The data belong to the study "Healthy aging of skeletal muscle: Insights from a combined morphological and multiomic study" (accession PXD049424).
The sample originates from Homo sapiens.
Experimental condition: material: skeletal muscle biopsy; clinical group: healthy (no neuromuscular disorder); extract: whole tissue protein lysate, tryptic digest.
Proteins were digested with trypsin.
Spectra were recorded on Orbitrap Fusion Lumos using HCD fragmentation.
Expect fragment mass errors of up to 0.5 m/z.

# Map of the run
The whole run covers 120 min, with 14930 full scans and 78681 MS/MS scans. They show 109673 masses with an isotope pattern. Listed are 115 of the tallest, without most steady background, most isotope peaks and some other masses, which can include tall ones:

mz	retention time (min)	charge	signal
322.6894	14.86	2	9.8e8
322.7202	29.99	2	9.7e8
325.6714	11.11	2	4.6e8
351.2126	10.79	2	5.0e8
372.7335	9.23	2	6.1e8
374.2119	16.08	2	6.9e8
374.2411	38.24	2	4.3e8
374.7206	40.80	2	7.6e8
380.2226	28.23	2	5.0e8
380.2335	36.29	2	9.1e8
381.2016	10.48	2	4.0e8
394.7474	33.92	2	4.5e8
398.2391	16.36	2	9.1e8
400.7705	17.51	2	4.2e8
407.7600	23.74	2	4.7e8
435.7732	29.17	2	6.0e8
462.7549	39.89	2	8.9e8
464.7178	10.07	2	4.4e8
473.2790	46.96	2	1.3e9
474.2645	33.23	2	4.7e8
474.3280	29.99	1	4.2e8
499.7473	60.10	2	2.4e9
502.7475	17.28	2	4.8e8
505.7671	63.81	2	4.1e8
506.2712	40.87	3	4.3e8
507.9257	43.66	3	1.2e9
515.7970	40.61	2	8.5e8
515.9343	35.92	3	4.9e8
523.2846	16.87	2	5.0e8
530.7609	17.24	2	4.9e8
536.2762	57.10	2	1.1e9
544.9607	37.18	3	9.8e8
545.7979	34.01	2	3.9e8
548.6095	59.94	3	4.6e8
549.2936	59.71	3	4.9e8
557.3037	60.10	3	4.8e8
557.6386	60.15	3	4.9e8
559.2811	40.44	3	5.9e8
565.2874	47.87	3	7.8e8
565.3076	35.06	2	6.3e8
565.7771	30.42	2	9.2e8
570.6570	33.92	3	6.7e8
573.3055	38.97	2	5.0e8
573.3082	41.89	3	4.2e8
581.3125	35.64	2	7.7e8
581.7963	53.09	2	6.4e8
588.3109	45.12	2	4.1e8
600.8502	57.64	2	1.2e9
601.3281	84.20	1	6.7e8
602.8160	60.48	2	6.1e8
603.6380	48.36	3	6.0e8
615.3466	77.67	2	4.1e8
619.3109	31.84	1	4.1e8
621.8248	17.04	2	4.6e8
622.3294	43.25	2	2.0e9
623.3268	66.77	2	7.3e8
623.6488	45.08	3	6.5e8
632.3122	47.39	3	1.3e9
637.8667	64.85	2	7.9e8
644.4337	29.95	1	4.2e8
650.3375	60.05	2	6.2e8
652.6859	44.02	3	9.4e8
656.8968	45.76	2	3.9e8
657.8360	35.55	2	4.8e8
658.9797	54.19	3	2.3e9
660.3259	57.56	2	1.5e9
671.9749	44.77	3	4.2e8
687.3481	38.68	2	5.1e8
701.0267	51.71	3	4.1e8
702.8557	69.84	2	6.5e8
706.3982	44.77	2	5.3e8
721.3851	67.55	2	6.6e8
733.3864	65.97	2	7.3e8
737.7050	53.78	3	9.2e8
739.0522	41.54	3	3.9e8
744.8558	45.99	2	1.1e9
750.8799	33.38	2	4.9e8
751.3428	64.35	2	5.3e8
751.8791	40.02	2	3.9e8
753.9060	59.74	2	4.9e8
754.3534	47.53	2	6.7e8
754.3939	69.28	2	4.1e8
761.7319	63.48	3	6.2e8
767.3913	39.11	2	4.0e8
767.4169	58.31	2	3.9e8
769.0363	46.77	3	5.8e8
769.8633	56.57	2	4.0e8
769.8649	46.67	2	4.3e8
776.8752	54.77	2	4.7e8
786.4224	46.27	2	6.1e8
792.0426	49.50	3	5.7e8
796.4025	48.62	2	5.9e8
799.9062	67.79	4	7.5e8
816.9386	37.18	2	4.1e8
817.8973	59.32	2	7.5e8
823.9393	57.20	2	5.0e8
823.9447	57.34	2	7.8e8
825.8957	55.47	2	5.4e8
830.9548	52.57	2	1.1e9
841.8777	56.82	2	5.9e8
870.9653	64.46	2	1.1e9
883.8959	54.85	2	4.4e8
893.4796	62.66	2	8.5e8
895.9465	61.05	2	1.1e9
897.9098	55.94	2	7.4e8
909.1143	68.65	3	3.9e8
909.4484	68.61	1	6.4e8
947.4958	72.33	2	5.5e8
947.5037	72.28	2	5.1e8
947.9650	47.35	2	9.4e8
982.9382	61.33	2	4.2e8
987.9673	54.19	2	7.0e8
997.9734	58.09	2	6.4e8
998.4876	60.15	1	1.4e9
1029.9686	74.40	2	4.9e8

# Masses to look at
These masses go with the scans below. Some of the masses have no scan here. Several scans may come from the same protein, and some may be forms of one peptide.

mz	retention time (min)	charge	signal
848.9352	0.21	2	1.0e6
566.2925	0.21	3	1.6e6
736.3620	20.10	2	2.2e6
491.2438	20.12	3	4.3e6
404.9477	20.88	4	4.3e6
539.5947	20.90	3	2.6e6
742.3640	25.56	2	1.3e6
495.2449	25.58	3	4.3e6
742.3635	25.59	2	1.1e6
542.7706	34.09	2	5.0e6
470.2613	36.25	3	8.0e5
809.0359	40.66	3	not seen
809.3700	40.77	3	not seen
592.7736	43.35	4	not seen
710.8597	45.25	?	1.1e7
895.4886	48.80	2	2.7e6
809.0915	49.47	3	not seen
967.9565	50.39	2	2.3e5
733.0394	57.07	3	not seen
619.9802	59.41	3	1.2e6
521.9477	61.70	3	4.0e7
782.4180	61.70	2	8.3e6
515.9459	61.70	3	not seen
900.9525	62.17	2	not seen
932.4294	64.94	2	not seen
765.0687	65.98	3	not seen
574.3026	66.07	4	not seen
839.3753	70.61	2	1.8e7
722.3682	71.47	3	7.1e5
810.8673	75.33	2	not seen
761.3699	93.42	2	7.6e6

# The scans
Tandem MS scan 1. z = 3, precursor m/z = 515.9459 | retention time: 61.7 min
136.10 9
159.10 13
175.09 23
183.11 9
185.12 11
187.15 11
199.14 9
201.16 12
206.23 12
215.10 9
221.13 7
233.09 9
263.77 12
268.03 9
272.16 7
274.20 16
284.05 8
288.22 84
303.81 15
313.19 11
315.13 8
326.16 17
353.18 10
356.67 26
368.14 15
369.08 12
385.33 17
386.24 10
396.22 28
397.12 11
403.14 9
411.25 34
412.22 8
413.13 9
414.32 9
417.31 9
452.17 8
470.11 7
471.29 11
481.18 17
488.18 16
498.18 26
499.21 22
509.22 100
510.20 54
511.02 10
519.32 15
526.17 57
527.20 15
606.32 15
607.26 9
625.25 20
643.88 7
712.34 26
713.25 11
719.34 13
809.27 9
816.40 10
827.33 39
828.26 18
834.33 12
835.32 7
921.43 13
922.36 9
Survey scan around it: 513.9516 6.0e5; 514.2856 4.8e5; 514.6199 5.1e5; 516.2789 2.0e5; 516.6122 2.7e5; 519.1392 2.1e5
Shortlist: no reliable match

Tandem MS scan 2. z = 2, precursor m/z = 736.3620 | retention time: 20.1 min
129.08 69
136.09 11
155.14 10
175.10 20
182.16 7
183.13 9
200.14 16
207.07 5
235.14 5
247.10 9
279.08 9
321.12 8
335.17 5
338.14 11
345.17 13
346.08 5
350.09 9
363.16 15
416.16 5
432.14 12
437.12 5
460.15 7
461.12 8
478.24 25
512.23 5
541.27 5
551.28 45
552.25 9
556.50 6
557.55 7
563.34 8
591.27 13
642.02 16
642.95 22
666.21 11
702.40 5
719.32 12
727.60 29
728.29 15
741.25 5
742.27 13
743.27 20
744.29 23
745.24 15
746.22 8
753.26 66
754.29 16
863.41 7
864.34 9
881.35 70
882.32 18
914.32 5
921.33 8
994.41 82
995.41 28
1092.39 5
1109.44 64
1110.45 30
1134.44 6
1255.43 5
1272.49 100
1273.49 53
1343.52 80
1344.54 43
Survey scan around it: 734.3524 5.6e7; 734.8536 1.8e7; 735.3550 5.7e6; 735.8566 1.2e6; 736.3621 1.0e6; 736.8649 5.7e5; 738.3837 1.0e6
Shortlist:
- KAYDLQSDNVYR [99%]
From: Nebulin (NEB, P20929)
Peak labels: 136.09: Y immonium, 175.10: y1, 182.16: b2-H2O, 183.13: b2-NH3, 200.14: b2, 321.12: y2-NH3, 335.17: a3, 338.14: y2, 345.17: b3-H2O, 363.16: b3, 432.14: y7-H2O 2+, 437.12: y3, 460.15: b4-H2O, 461.12: b4-NH3, 478.24: b4, 551.28: y4, 552.25: y4 13C, 563.34: a5, 591.27: b5, 666.21: y5, 702.40: b6-NH3, 719.32: b6, 727.60: prec-H2O 2+, 728.29: prec-NH3 2+, 753.26: y6, 754.29: y6 13C, 863.41: y7-H2O, 864.34: y7-NH3, 881.35: y7, 882.32: y7 13C, 921.33: b8, 994.41: y8, 995.41: y8 13C, 1092.39: y9-NH3, 1109.44: y9, 1110.45: y9 13C, 1134.44: b10, 1255.43: y10-NH3, 1272.49: y10, 1273.49: y10 13C, 1343.52: y11, 1344.54: y11 13C

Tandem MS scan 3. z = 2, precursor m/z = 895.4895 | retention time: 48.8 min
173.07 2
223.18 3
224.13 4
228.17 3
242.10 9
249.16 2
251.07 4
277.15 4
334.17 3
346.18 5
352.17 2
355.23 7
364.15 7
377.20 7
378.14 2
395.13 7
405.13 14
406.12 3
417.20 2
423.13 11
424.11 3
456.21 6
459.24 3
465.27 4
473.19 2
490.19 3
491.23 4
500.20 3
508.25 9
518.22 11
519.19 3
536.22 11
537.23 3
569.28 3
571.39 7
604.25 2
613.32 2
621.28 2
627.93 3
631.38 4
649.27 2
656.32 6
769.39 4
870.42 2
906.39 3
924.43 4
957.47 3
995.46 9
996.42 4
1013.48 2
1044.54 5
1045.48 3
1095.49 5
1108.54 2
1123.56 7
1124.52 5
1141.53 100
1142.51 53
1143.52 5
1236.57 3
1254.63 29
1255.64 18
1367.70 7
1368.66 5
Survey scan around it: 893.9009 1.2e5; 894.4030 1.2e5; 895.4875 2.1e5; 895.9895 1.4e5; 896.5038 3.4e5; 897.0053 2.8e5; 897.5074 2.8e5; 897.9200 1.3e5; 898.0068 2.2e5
Shortlist:
- ATSYILPSSTLSLTHAK [99%]
From: Nebulin (NEB, P20929)
Peak labels: 173.07: b2, 242.10: b3-H2O, 355.23: y3, 395.13: a4, 405.13: b4-H2O, 423.13: b4, 424.11: b4 13C, 456.21: y4, 508.25: a5, 518.22: b5-H2O, 536.22: b5, 537.23: b5 13C, 569.28: y5, 571.39: y11 2+, 621.28: a6, 627.93: y12 2+, 631.38: b6-H2O, 649.27: b6, 656.32: y6, 769.39: y7, 870.42: y8, 957.47: y9, 1044.54: y10, 1045.48: y10 13C, 1123.56: y11-H2O, 1141.53: y11, 1142.51: y11 13C, 1236.57: y12-H2O, 1254.63: y12, 1255.64: y12 13C, 1367.70: y13, 1368.66: y13 13C

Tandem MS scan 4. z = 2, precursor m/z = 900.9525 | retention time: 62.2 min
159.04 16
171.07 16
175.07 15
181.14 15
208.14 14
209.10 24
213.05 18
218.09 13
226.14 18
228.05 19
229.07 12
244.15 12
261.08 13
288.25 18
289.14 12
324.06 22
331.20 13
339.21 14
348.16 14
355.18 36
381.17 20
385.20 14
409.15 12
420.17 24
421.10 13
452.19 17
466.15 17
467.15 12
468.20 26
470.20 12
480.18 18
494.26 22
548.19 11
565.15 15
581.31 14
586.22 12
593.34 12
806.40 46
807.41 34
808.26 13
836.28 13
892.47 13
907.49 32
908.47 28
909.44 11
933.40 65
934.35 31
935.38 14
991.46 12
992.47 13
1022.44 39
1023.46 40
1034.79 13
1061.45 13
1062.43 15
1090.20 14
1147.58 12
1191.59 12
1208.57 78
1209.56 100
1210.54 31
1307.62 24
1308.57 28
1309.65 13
Shortlist:
- GIGCYVWDTPQILHAK [90%]
From: Nebulin (NEB, P20929)
Peak labels: 159.04: W immonium, 171.07: b2, 218.09: y2, 228.05: b3, 331.20: b4, 355.18: y3, 466.15: a5, 468.20: y4, 494.26: b5, 565.15: a6, 581.31: y5, 593.34: b6, 806.40: y7, 907.49: y8, 1022.44: y9, 1208.57: y10, 1307.62: y11

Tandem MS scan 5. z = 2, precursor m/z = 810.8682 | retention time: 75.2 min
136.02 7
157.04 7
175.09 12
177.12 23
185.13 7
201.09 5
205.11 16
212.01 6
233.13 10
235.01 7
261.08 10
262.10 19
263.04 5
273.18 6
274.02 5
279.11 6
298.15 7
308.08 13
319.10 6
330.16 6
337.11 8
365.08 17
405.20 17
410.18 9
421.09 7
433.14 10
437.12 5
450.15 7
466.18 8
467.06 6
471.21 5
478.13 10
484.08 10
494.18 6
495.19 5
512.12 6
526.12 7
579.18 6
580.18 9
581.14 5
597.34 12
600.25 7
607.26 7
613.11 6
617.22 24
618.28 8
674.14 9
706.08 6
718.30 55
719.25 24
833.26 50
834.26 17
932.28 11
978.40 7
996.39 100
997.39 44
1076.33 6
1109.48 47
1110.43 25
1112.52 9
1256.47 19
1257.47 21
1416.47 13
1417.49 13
Shortlist:
- GFGCFLYDTPDMVR [99%]
From: Nebulin (NEB, P20929)
Peak labels: 136.02: Y immonium, 157.04: y1-H2O, 175.09: y1, 177.12: a2, 205.11: b2, 262.10: b3, 337.11: a4, 365.08: b4, 405.20: y3, 484.08: a5, 494.18: b5-H2O, 512.12: b5, 597.34: a6, 600.25: y5-NH3, 607.26: b6-H2O, 617.22: y5, 618.28: y5 13C, 718.30: y6, 719.25: y6 13C, 833.26: y7, 834.26: y7 13C, 978.40: y8-H2O, 996.39: y8, 997.39: y8 13C, 1109.48: y9, 1110.43: y9 13C, 1256.47: y10, 1416.47: y12, 1417.49: y12 13C

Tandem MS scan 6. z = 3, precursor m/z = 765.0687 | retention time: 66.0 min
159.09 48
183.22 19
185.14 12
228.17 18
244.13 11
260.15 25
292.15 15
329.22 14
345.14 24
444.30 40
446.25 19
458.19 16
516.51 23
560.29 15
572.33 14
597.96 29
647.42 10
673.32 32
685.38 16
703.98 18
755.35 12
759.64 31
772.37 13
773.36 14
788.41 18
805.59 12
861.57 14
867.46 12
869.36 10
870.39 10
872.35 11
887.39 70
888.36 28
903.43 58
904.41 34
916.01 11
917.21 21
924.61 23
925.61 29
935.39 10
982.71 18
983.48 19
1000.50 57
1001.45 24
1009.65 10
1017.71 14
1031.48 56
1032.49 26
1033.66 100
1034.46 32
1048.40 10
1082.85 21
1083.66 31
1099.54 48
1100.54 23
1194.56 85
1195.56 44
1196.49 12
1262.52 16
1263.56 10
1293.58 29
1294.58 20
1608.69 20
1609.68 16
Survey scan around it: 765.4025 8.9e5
Shortlist:
- KVTDQISDIVYKDDLNWLK [90%]
From: Nebulin (NEB, P20929)
Peak labels: 159.09: W immonium, 228.17: b2, 260.15: y2, 329.22: b3, 444.30: b8 2+ or b4, 446.25: y3, 516.51: y8 2+, 560.29: y4, 572.33: b5, 597.96: y9 2+, 647.42: y10 2+, 673.32: y5, 685.38: b6, 703.98: y11 2+, 755.35: b7-NH3, 772.37: b7, 788.41: y6, 861.57: y14 2+, 867.46: b15 2+, 869.36: b8-H2O, 887.39: b8, 888.36: b8 13C, 903.43: y7, 904.41: y7 13C, 924.61: b16 2+, 925.61: y15 2+, 983.48: y16 2+ or b9-NH3, 1000.50: b9, 1001.45: b9 13C, 1017.71: b17 2+, 1031.48: y8, 1032.49: y8 13C, 1033.66: y17 2+, 1082.85: y18 2+, 1099.54: b10, 1100.54: b10 13C, 1194.56: y9, 1195.56: y9 13C, 1262.52: b11, 1263.56: b11 13C, 1293.58: y10, 1294.58: y10 13C, 1608.69: y13, 1609.68: y13 13C

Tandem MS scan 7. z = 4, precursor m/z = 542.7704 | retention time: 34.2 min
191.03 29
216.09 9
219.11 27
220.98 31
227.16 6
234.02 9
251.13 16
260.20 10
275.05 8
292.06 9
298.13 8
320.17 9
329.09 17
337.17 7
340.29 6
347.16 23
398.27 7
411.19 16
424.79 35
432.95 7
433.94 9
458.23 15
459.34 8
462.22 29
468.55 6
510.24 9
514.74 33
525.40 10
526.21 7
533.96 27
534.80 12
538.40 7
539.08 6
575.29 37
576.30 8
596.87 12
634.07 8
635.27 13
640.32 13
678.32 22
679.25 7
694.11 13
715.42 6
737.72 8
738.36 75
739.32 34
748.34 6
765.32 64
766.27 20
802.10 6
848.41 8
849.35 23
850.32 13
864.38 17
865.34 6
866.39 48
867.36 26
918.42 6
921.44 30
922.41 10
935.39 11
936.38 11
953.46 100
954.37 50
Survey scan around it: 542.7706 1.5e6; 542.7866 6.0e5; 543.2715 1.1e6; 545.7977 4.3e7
Shortlist:
- LHEWIC(cam)HPDLQVNDHVR [90%]
From: Nebulin (NEB, P20929)
Peak labels: 251.13: b2, 340.29: b5 2+, 398.27: y10 3+, 411.19: y3, 596.87: y10 2+, 640.32: y5, 715.42: b11 2+, 765.32: b12 2+, 802.10: y13 2+, 849.35: y7-H2O, 850.32: y7-H2O 13C

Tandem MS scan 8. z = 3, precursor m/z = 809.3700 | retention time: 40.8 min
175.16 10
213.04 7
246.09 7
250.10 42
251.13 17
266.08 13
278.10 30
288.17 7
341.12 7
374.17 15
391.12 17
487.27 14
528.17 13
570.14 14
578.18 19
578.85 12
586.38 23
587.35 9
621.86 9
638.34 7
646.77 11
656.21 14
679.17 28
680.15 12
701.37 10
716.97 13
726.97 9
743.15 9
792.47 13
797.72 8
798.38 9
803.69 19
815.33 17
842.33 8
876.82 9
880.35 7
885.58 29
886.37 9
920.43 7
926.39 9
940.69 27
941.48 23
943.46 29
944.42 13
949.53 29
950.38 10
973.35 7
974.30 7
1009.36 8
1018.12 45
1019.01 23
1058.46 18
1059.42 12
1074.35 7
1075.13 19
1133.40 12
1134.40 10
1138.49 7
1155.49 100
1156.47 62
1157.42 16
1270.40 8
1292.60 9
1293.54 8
Shortlist:
- NYLHQWMC(cam)HPDQNDVIQAR with an M+1 precursor [99%]
From: Nebulin (NEB, P20929)
Peak labels: 175.16: y1, 246.09: y2, 250.10: a2, 278.10: b2, 374.17: y3, 391.12: b3, 487.27: y4, 528.17: b4, 578.18: y10 2+, 586.38: y5, 587.35: y5 13C, 646.77: y11 2+, 656.21: b5, 701.37: y6, 726.97: y12 2+, 792.47: y13 2+, 798.38: y7-NH3, 815.33: y7, 842.33: b6, 885.58: y14 2+, 920.43: b14 2+, 926.39: y8-NH3, 943.46: y8, 944.42: y8 13C, 949.53: y15 2+, 973.35: b7, 1018.12: y16 2+, 1058.46: y9, 1059.42: y9 13C, 1074.35: y17 2+, 1133.40: b8, 1134.40: b8 13C, 1138.49: y10-NH3, 1155.49: y10, 1156.47: y10 13C, 1270.40: b9, 1292.60: y11, 1293.54: y11 13C

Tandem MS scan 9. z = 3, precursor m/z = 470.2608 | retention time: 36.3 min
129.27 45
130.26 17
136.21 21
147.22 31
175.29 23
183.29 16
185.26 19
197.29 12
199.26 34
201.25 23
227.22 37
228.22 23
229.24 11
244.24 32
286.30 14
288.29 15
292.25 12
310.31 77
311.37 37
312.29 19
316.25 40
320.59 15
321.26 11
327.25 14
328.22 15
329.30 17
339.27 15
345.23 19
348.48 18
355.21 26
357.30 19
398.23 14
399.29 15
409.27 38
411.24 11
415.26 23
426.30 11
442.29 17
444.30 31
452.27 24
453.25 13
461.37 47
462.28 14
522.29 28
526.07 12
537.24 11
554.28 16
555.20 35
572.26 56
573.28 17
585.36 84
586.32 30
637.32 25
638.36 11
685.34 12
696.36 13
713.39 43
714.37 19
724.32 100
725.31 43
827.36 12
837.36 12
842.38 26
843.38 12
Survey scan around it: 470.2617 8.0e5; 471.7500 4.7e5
Against scan 6, the neutral mass is about 884.42 Da lighter. Shared peaks include that scan's b3, b5 and b6. Moved by the same mass: scan 6's y8 to 147.22 (y1 here), y9 to 310.31 (y2 here), y10 to 409.27 (y3 here), y13 to 724.32 (y6 here).
Shortlist:
- KVTDQISDIVYK [99%]
From: Nebulin (NEB, P20929)
Peak labels: 136.21: Y immonium, 147.22: y1, 310.31: y2, 329.30: b3, 409.27: y3, 444.30: b8 2+ or b4, 522.29: y4, 554.28: b5-H2O, 572.26: b5, 573.28: b5 13C, 637.32: y5, 638.36: y5 13C, 685.34: b6, 724.32: y6, 725.31: y6 13C

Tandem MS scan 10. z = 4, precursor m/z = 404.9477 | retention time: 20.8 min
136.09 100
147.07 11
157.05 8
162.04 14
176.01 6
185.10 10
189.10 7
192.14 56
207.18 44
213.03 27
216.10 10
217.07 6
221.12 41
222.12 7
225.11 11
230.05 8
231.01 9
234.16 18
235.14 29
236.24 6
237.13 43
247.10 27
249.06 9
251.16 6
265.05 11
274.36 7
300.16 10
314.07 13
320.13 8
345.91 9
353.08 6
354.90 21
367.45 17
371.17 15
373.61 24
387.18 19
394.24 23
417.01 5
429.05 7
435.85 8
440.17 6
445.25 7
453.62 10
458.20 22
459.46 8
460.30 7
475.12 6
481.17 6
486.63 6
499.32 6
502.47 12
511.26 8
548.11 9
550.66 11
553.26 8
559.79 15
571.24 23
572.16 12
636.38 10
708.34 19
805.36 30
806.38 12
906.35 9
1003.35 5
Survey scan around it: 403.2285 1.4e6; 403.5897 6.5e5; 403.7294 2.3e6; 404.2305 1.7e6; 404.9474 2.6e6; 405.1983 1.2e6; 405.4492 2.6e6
Shortlist:
- YTFSPDTPHISHSK [99%]
From: Nebulin (NEB, P20929)
Peak labels: 136.09: Y immonium, 147.07: y1, 216.10: y2-H2O, 234.16: y2, 237.13: a2, 247.10: b2-H2O, 265.05: b2, 353.08: y3-H2O, 354.90: y6 2+, 371.17: y3, 373.61: y10 3+, 394.24: b3-H2O or y7-H2O 2+, 440.17: y4-H2O, 453.62: y8 2+, 458.20: y4, 481.17: b4-H2O, 499.32: b4, 511.26: y9 2+, 553.26: y5-H2O, 559.79: y10 2+, 571.24: y5, 708.34: y6, 805.36: y7, 806.38: y7 13C, 906.35: y8

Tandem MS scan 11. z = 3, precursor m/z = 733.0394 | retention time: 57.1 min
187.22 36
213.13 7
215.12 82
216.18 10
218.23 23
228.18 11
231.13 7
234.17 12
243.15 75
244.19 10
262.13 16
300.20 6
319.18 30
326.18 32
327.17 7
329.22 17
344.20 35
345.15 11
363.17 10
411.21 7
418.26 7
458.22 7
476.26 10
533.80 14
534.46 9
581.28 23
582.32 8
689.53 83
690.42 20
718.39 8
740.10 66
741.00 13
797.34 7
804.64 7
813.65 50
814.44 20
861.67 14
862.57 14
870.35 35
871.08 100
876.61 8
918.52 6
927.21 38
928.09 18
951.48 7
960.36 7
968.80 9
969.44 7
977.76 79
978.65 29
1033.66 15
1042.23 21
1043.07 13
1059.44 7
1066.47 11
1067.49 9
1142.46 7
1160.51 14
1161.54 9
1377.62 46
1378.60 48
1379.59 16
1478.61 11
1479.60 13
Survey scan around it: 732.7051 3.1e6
Shortlist:
- IETLN(deam)FTPVDDRVDYVTAK [70%]
- IETLNFTPVDDRVDYVTAK with an M+1 precursor [10%]
- something else [20%]
Deamidation and a 13C precursor both add about 1 Da.
From: Nebulin (NEB, P20929), if the peptide is right
Peak labels (best match): 215.12: a2, 218.23: y2, 243.15: b2, 319.18: y3, 326.18: b3-H2O, 344.20: b3, 418.26: y4, 476.26: y8 2+, 533.80: y9 2+, 581.28: y5, 689.53: y12 2+, 740.10: y13 2+, 804.64: y14-H2O 2+, 813.65: y14 2+, 871.08: y15 2+, 918.52: y16-H2O 2+, 927.21: y16 2+, 951.48: y8, 977.76: y17 2+, 1033.66: y18-H2O 2+, 1066.47: y9, 1067.49: y9 13C, 1377.62: y12, 1378.60: y12 13C, 1478.61: y13, 1479.60: y13 13C

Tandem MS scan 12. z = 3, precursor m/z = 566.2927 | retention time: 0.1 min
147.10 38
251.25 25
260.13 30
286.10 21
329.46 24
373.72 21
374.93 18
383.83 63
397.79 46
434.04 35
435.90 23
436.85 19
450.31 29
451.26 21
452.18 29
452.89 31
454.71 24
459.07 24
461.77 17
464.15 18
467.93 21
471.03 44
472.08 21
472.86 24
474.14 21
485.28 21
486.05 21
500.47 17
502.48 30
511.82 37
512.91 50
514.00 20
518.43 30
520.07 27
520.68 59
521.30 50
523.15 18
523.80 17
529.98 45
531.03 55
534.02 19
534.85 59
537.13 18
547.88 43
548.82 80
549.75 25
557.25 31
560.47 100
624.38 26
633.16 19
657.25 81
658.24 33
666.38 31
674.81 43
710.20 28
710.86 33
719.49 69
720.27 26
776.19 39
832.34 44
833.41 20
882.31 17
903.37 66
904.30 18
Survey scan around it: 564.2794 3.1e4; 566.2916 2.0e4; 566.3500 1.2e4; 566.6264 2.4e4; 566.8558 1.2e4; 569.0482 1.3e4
Shortlist:
- ERPHHHAGNQTTALK [99%]
From: Nebulin (NEB, P20929)
Peak labels: 147.10: y1, 260.13: y2, 286.10: b2, 397.79: b6 2+, 452.18: y9 2+, 461.77: b8 2+, 520.07: b4, 520.68: y10 2+, 560.47: prec-H2O 3+, 624.38: b11-H2O 2+, 633.16: b11 2+, 657.25: b5, 658.24: b5 13C, 719.49: b13 2+, 832.34: y8, 833.41: y8 13C, 903.37: y9, 904.30: y9 13C

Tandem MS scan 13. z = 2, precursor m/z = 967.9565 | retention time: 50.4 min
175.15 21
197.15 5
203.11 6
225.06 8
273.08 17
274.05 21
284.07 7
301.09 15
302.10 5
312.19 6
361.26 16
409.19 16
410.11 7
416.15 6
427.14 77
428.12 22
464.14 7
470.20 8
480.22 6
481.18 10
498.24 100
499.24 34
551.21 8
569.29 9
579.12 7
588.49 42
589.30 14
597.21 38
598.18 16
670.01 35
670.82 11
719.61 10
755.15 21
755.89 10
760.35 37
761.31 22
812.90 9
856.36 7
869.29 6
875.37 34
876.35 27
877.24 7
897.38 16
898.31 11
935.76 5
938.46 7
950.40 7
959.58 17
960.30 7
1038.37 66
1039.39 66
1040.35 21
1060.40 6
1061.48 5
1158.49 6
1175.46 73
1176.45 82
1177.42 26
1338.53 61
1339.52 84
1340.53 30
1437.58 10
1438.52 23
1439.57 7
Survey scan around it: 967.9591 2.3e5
Shortlist:
- (pyro)-QLSDAVYHYDYVHSVR [99%]
From: Nebulin (NEB, P20929)
Peak labels: 175.15: y1, 197.15: a2, 225.06: b2, 274.05: y2, 284.07: a3, 312.19: b3, 361.26: y3, 409.19: b4-H2O, 427.14: b4, 428.12: b4 13C, 470.20: a5, 481.18: b5-NH3 or y4-NH3, 498.24: y4, 499.24: y4 13C, 569.29: a6, 588.49: y9 2+ or b10 2+, 597.21: b6 or y5, 670.01: y10 2+ or b11 2+, 719.61: y11 2+ or b12 2+, 755.15: y12 2+, 760.35: y6, 761.31: y6 13C, 856.36: y14 2+, 869.29: a8, 875.37: y7, 897.38: b8, 898.31: b8 13C, 1038.37: y8, 1060.40: b9, 1175.46: y9, 1338.53: y10, 1437.58: b12 or y11

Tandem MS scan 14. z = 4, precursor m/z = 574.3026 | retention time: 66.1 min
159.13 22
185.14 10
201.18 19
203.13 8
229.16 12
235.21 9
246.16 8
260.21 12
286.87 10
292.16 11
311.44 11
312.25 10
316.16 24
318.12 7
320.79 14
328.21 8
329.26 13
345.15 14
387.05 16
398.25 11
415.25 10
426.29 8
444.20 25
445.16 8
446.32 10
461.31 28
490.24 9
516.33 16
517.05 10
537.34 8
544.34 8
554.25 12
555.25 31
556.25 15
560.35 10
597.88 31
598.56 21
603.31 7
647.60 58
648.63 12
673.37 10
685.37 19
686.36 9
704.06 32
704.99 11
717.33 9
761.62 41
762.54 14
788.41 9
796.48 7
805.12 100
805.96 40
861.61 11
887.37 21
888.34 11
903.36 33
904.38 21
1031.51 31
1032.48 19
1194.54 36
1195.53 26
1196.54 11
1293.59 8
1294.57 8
Against scan 6, the neutral mass is about 1.00 Da heavier. Shared peaks include that scan's y8, y8 2+, y9, y9 2+, y10, y10 2+, y11 2+ and y14 2+.
Shortlist:
- KVTDQ(deam)ISDIVYKDDLNWLK [80%]
- KVTDQISDIVYKDDLNWLK with an M+1 precursor [5%]
- something else [15%]
From: Nebulin (NEB, P20929)
Peak labels (best match): 159.13: W immonium, 260.21: y2, 329.26: b3, 444.20: b4, 445.16: b4 13C, 446.32: y3, 516.33: y8 2+, 537.34: y13 3+, 555.25: b5-H2O, 560.35: y4, 597.88: y9 2+, 647.60: y10 2+, 673.37: y5, 704.06: y11 2+, 761.62: y12 2+, 788.41: y6, 805.12: y13 2+, 861.61: y14 2+, 903.36: y7, 904.38: y7 13C, 1031.51: y8, 1032.48: y8 13C, 1194.54: y9, 1195.53: y9 13C, 1293.59: y10, 1294.57: y10 13C

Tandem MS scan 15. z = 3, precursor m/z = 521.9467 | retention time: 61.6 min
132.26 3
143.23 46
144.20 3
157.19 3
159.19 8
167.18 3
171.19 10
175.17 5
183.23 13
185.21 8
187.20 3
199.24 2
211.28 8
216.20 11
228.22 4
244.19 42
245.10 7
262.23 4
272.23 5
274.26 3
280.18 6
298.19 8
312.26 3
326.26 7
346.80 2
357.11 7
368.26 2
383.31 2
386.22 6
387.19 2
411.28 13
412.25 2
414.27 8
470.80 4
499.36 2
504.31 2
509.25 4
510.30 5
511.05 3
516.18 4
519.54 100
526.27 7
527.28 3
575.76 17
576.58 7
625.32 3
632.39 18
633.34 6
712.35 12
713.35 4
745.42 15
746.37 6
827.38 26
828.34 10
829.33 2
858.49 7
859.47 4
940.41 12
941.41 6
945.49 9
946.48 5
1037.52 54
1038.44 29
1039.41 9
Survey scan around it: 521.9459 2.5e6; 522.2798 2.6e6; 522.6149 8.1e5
Shortlist:
- GIGWIPLDSVDHVR [99%]
From: Nebulin (NEB, P20929)
Peak labels: 143.23: a2, 157.19: y1-H2O, 159.19: W immonium, 171.19: b2, 175.17: y1, 228.22: b3, 274.26: y2, 386.22: a4, 411.28: y3, 412.25: y3 13C, 414.27: b4 or y7 2+, 519.54: y9 2+, 526.27: y4, 575.76: y10 2+, 625.32: y5, 712.35: y6, 713.35: y6 13C, 827.38: y7, 828.34: y7 13C, 940.41: y8, 941.41: y8 13C, 1037.52: y9, 1038.44: y9 13C

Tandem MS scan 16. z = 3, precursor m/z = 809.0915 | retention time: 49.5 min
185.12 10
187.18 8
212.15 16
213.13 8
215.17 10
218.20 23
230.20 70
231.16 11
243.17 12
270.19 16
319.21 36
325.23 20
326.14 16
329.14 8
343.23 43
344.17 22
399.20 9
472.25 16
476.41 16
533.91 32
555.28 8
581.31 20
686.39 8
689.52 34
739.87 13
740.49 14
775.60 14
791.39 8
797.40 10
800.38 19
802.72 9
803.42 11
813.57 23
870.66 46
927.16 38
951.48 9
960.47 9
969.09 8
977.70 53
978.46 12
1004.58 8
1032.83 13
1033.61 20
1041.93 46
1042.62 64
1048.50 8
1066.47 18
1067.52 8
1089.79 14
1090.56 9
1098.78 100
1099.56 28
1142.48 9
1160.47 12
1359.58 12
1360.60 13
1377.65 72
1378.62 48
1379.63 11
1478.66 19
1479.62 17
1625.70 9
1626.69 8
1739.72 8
Shortlist:
- TKIETLNFTPVDDRVDYVTAK [99%]
From: Nebulin (NEB, P20929)
Peak labels: 212.15: b2-H2O, 218.20: y2, 230.20: b2, 319.21: y3, 325.23: b3-H2O, 343.23: b3, 472.25: b4, 476.41: y8 2+, 533.91: y9 2+, 555.28: b5-H2O, 581.31: y5, 686.39: b6, 689.52: y12 2+, 739.87: y13 2+, 775.60: y20 3+, 800.38: b7, 803.42: prec-H2O 3+, 813.57: y14 2+, 870.66: y15 2+, 927.16: y16 2+, 951.48: y8, 977.70: y17 2+, 1004.58: b17 2+, 1041.93: y18 2+, 1066.47: y9, 1067.52: y9 13C, 1098.78: y19 2+, 1359.58: b12 or y12-H2O, 1377.65: y12, 1378.62: y12 13C, 1478.66: y13, 1479.62: y13 13C, 1625.70: y14, 1626.69: y14 13C, 1739.72: y15

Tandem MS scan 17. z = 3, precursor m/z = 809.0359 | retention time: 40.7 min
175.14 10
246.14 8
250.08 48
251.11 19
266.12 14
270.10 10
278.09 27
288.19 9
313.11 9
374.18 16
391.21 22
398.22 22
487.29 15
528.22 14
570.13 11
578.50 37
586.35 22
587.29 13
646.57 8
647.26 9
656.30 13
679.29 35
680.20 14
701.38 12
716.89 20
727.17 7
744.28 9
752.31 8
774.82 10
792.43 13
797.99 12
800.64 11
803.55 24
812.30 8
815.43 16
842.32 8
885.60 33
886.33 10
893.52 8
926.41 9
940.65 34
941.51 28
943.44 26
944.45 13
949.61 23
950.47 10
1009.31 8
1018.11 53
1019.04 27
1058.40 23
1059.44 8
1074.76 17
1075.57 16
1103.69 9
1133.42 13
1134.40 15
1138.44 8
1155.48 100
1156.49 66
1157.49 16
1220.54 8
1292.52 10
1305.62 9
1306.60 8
Shortlist:
- NYLHQWMC(cam)HPDQNDVIQAR [99%]
From: Nebulin (NEB, P20929)
Peak labels: 175.14: y1, 246.14: y2, 250.08: a2, 278.09: b2, 374.18: y3, 391.21: b3, 487.29: y4, 528.22: b4, 578.50: y10 2+, 586.35: y5, 647.26: y11 2+ or b15 3+, 656.30: b5, 679.29: y16 3+, 701.38: y6, 716.89: y17 3+, 792.43: y13 2+, 815.43: y7, 842.32: b6, 885.60: y14 2+, 926.41: y8-NH3, 943.44: y8, 944.45: y8 13C, 949.61: y15 2+, 1018.11: y16 2+, 1058.40: y9, 1059.44: y9 13C, 1074.76: y17 2+, 1133.42: b8, 1138.44: y10-NH3, 1155.48: y10, 1156.49: y10 13C, 1292.52: y11

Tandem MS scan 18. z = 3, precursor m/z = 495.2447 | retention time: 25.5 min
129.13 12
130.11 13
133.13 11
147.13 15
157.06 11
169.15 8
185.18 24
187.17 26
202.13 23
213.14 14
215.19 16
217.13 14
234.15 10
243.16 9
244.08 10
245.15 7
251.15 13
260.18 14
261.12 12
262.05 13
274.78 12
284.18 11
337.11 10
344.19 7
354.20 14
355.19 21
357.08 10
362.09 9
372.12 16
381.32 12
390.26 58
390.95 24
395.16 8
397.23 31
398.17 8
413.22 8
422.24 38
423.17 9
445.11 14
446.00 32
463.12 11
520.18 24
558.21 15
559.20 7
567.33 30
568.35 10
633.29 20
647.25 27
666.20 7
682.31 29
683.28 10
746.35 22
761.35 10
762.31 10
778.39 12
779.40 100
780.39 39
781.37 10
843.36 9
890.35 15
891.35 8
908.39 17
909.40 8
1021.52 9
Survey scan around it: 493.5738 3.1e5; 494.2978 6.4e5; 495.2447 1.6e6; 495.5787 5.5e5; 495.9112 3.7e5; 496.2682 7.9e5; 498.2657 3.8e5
Shortlist:
- SNC(cam)TIEPDAVHIK [99%]
From: Nebulin (NEB, P20929)
Peak labels: 147.13: y1, 202.13: b2, 243.16: y2-NH3, 260.18: y2, 284.18: y5 2+, 362.09: b3, 390.26: y7 2+, 397.23: y3, 398.17: y3 13C, 445.11: b4-H2O, 463.12: b4, 558.21: b5-H2O, 567.33: y5, 568.35: y5 13C, 682.31: y6, 683.28: y6 13C, 779.40: y7, 780.39: y7 13C, 908.39: y8, 909.40: y8 13C, 1021.52: y9

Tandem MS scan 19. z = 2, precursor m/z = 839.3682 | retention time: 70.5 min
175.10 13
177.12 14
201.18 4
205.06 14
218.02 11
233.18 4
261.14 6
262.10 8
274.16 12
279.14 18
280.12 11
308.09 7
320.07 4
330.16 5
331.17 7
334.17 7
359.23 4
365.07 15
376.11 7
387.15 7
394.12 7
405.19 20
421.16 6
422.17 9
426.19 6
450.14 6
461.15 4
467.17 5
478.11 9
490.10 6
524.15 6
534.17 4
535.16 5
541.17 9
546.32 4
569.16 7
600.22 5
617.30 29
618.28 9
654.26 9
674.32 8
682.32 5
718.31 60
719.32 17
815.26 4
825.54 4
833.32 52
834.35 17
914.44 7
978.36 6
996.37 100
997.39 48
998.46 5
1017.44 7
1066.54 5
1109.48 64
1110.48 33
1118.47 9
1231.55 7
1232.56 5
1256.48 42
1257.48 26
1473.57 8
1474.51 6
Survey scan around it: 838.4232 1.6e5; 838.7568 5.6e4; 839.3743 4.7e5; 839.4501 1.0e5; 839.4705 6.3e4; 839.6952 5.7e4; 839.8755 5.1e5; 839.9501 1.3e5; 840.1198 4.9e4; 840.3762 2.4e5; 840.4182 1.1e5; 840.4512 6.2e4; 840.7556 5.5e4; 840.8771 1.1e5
Against scan 5, this peptide measures about 57.00 Da heavier. Shared peaks include that scan's y1, y3, y5, y6, y7, y8, y9 and y10. Shifted by that mass: scan 5's b4 to 422.17, b5 to 569.16, y12 to 1473.57.
Shortlist:
- GFGC(cam)FLYDTPDMVR [90%]
From: Nebulin (NEB, P20929)
Peak labels: 175.10: y1, 177.12: a2, 205.06: b2, 262.10: b3, 274.16: y2, 387.15: y3-H2O, 394.12: a4, 405.19: y3, 422.17: b4, 541.17: a5, 569.16: b5, 600.22: y5-NH3, 617.30: y5, 618.28: y5 13C, 654.26: a6, 682.32: b6, 718.31: y6, 719.32: y6 13C, 815.26: y7-H2O, 833.32: y7, 834.35: y7 13C, 978.36: y8-H2O, 996.37: y8, 997.39: y8 13C, 1109.48: y9, 1110.48: y9 13C, 1256.48: y10, 1257.48: y10 13C, 1473.57: y12, 1474.51: y12 13C

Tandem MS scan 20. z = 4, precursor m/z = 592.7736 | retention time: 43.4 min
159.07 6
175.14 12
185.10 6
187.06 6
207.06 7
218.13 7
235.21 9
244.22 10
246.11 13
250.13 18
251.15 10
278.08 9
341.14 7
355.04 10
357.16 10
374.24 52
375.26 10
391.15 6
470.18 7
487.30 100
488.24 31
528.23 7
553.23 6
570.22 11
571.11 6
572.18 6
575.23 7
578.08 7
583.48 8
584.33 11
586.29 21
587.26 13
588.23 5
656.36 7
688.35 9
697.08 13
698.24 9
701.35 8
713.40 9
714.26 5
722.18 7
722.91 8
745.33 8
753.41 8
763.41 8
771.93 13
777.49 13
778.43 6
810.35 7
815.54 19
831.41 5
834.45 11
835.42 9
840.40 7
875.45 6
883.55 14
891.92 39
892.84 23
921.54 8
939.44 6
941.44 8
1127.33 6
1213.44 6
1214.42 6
Compared with scan 17, the neutral mass is about 57.02 Da lighter. Shared peaks include that scan's b5, y1, y2, y3, y4, y5, y6 and y7.
Shortlist:
- NYLHQWMCHPDQNDVIQAR [99%]
From: Nebulin (NEB, P20929)
Peak labels: 159.07: W immonium, 175.14: y1, 244.22: y4 2+, 246.11: y2, 250.13: a2, 278.08: b2, 357.16: y3-NH3, 374.24: y3, 375.26: y3 13C, 391.15: b3, 487.30: y4, 488.24: y4 13C, 528.23: b4, 586.29: y5, 656.36: b5, 701.35: y6, 713.40: b11 2+, 777.49: b12 2+, 815.54: y7, 834.45: b13 2+, 891.92: b14 2+, 941.44: b15 2+, 1213.44: b9, 1214.42: b9 13C

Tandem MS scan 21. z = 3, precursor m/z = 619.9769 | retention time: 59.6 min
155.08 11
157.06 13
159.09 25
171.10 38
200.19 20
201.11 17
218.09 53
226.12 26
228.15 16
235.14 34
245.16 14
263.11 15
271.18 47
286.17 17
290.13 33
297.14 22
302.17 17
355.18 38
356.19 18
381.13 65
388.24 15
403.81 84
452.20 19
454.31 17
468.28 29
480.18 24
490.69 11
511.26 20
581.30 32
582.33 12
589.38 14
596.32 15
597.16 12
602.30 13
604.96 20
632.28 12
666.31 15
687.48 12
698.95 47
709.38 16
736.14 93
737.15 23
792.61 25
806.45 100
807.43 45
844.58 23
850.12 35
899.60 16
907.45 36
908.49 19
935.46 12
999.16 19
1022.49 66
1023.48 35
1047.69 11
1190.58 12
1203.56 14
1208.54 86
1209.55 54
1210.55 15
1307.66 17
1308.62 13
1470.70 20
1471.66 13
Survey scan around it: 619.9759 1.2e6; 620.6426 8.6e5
Compared with scan 4, this peptide measures about 57.02 Da heavier. Recurring here: that scan's y3, y4, y5, y7, y8, y9, y10 and y11. Moved by the same mass: that scan's b4 to 388.24.
Shortlist:
- GIGC(cam)YVWDTPQILHAK [90%]
From: Nebulin (NEB, P20929)
Peak labels: 159.09: W immonium, 171.10: b2, 218.09: y2, 228.15: b3, 235.14: y4 2+, 355.18: y3, 388.24: b4, 403.81: y10 3+ or y7 2+, 454.31: y8 2+, 468.28: y4, 581.30: y5, 582.33: y5 13C, 604.96: y10 2+, 632.28: b6-H2O, 709.38: y6, 736.14: y12 2+, 806.45: y7, 807.43: y7 13C, 844.58: y14 2+, 907.45: y8, 908.49: y8 13C, 1022.49: y9, 1023.48: y9 13C, 1190.58: y10-H2O, 1208.54: y10, 1209.55: y10 13C, 1307.66: y11, 1308.62: y11 13C, 1470.70: y12, 1471.66: y12 13C

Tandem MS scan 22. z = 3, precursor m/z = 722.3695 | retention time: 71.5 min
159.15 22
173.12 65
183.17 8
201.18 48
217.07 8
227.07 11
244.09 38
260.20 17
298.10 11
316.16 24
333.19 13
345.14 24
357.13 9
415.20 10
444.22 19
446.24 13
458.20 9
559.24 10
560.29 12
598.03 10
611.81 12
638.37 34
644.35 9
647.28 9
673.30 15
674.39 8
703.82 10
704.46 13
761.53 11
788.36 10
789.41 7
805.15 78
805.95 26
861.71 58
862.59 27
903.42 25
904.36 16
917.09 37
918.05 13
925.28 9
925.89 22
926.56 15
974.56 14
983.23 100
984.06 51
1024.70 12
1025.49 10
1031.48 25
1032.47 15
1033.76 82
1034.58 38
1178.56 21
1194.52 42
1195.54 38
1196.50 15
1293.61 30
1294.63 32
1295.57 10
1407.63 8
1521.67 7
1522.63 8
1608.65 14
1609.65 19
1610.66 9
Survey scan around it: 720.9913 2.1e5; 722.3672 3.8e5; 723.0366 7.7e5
Against scan 6, this peptide measures about 128.10 Da lighter. The peaks in common include scan 6's y9 2+, y10, y10 2+, y11 2+, y13, y14 2+, y15 2+ and y17 2+. Shifted by that mass: that scan's b3 to 201.18 (b2 here), b5 to 444.22 (b4 here), b7 to 644.35 (b6 here).
Shortlist:
- VTDQISDIVYKDDLNWLK [90%]
From: Nebulin (NEB, P20929)
Peak labels: 159.15: W immonium, 173.12: a2, 201.18: b2, 260.20: y2, 298.10: b3-H2O, 316.16: b3, 444.22: b4, 446.24: y3, 560.29: y4, 598.03: y9 2+, 638.37: y10-H2O 2+, 644.35: b6, 647.28: y10 2+, 673.30: y5, 674.39: y5 13C, 703.82: y11 2+, 761.53: y12 2+, 788.36: y6, 805.15: y13 2+, 861.71: y14 2+, 903.42: y7, 904.36: y7 13C, 925.89: y15 2+, 983.23: y16 2+, 1024.70: y17-H2O 2+, 1031.48: y8, 1032.47: y8 13C, 1033.76: y17 2+, 1194.52: y9, 1195.54: y9 13C, 1293.61: y10, 1521.67: y12, 1522.63: y12 13C, 1608.65: y13

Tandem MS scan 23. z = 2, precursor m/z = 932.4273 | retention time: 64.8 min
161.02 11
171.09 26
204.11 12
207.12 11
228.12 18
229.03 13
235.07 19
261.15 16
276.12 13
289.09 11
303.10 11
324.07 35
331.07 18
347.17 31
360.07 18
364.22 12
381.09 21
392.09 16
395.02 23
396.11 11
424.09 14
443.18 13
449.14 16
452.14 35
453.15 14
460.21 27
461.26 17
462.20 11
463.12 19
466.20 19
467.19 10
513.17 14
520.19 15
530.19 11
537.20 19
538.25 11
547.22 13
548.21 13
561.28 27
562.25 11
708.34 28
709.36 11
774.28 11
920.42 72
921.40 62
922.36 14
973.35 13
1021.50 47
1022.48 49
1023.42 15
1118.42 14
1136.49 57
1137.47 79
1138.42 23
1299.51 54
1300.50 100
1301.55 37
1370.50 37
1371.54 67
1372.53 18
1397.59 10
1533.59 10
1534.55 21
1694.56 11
Shortlist:
- GIGCYAYDTPDFTLAEK [99%]
From: Nebulin (NEB, P20929)
Peak labels: 171.09: b2, 228.12: b3, 276.12: y2, 303.10: a4, 331.07: b4, 347.17: y3, 443.18: y4-NH3, 460.21: y4, 466.20: a5, 537.20: a6, 547.22: b6-H2O, 561.28: y5, 562.25: y5 13C, 708.34: y6, 709.36: y6 13C, 920.42: y8, 1021.50: y9, 1118.42: y10-H2O, 1136.49: y10, 1299.51: y11, 1370.50: y12, 1533.59: y13

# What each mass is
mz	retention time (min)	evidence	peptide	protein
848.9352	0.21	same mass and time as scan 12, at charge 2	ERPHHHAGNQTTALK	NEB
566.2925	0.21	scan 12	ERPHHHAGNQTTALK	NEB
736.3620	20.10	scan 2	KAYDLQSDNVYR	NEB
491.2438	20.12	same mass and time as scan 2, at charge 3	KAYDLQSDNVYR	NEB
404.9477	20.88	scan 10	YTFSPDTPHISHSK	NEB
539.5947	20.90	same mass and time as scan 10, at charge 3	YTFSPDTPHISHSK	NEB
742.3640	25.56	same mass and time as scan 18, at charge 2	SNC(cam)TIEPDAVHIK	NEB
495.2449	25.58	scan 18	SNC(cam)TIEPDAVHIK	NEB
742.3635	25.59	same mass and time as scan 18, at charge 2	SNC(cam)TIEPDAVHIK	NEB
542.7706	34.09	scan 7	LHEWIC(cam)HPDLQVNDHVR	NEB
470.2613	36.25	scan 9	KVTDQISDIVYK	NEB
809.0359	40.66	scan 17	NYLHQWMC(cam)HPDQNDVIQAR	NEB
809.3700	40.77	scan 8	NYLHQWMC(cam)HPDQNDVIQAR with an M+1 precursor	NEB
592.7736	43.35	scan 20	NYLHQWMCHPDQNDVIQAR	NEB
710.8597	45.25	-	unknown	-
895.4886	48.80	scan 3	ATSYILPSSTLSLTHAK	NEB
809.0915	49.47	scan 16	TKIETLNFTPVDDRVDYVTAK	NEB
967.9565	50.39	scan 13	(pyro)-QLSDAVYHYDYVHSVR	NEB
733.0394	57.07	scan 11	IETLN(deam)FTPVDDRVDYVTAK (uncertain)	NEB, if the peptide is right
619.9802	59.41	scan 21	GIGC(cam)YVWDTPQILHAK	NEB
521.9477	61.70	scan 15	GIGWIPLDSVDHVR	NEB
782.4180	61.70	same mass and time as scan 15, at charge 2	GIGWIPLDSVDHVR	NEB
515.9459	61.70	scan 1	unknown	-
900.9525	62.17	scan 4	GIGCYVWDTPQILHAK	NEB
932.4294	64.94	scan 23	GIGCYAYDTPDFTLAEK	NEB
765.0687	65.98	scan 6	KVTDQISDIVYKDDLNWLK	NEB
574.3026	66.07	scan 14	KVTDQ(deam)ISDIVYKDDLNWLK (modification uncertain)	NEB
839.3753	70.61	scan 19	GFGC(cam)FLYDTPDMVR	NEB
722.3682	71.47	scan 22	VTDQISDIVYKDDLNWLK	NEB
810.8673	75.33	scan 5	GFGCFLYDTPDMVR	NEB
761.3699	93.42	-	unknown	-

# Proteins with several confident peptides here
- Scans 2, 3, 4, 5, 6, 7, 8, 9, 10, 12, 13, 14, 15, 16, 17, 18, 19, 20, 21, 22 and 23: 16 peptides of Nebulin (NEB, P20929). These scans cover residues 5850-5870, 6026-6056, 6064-6077, 6136-6149, 6309-6324, 6414-6430, 6518-6553, 6609-6624, 6801-6814, 6904-6918, 7046-7062 and 7222-7234 of its 8525 residues. Scan 11 may belong here too.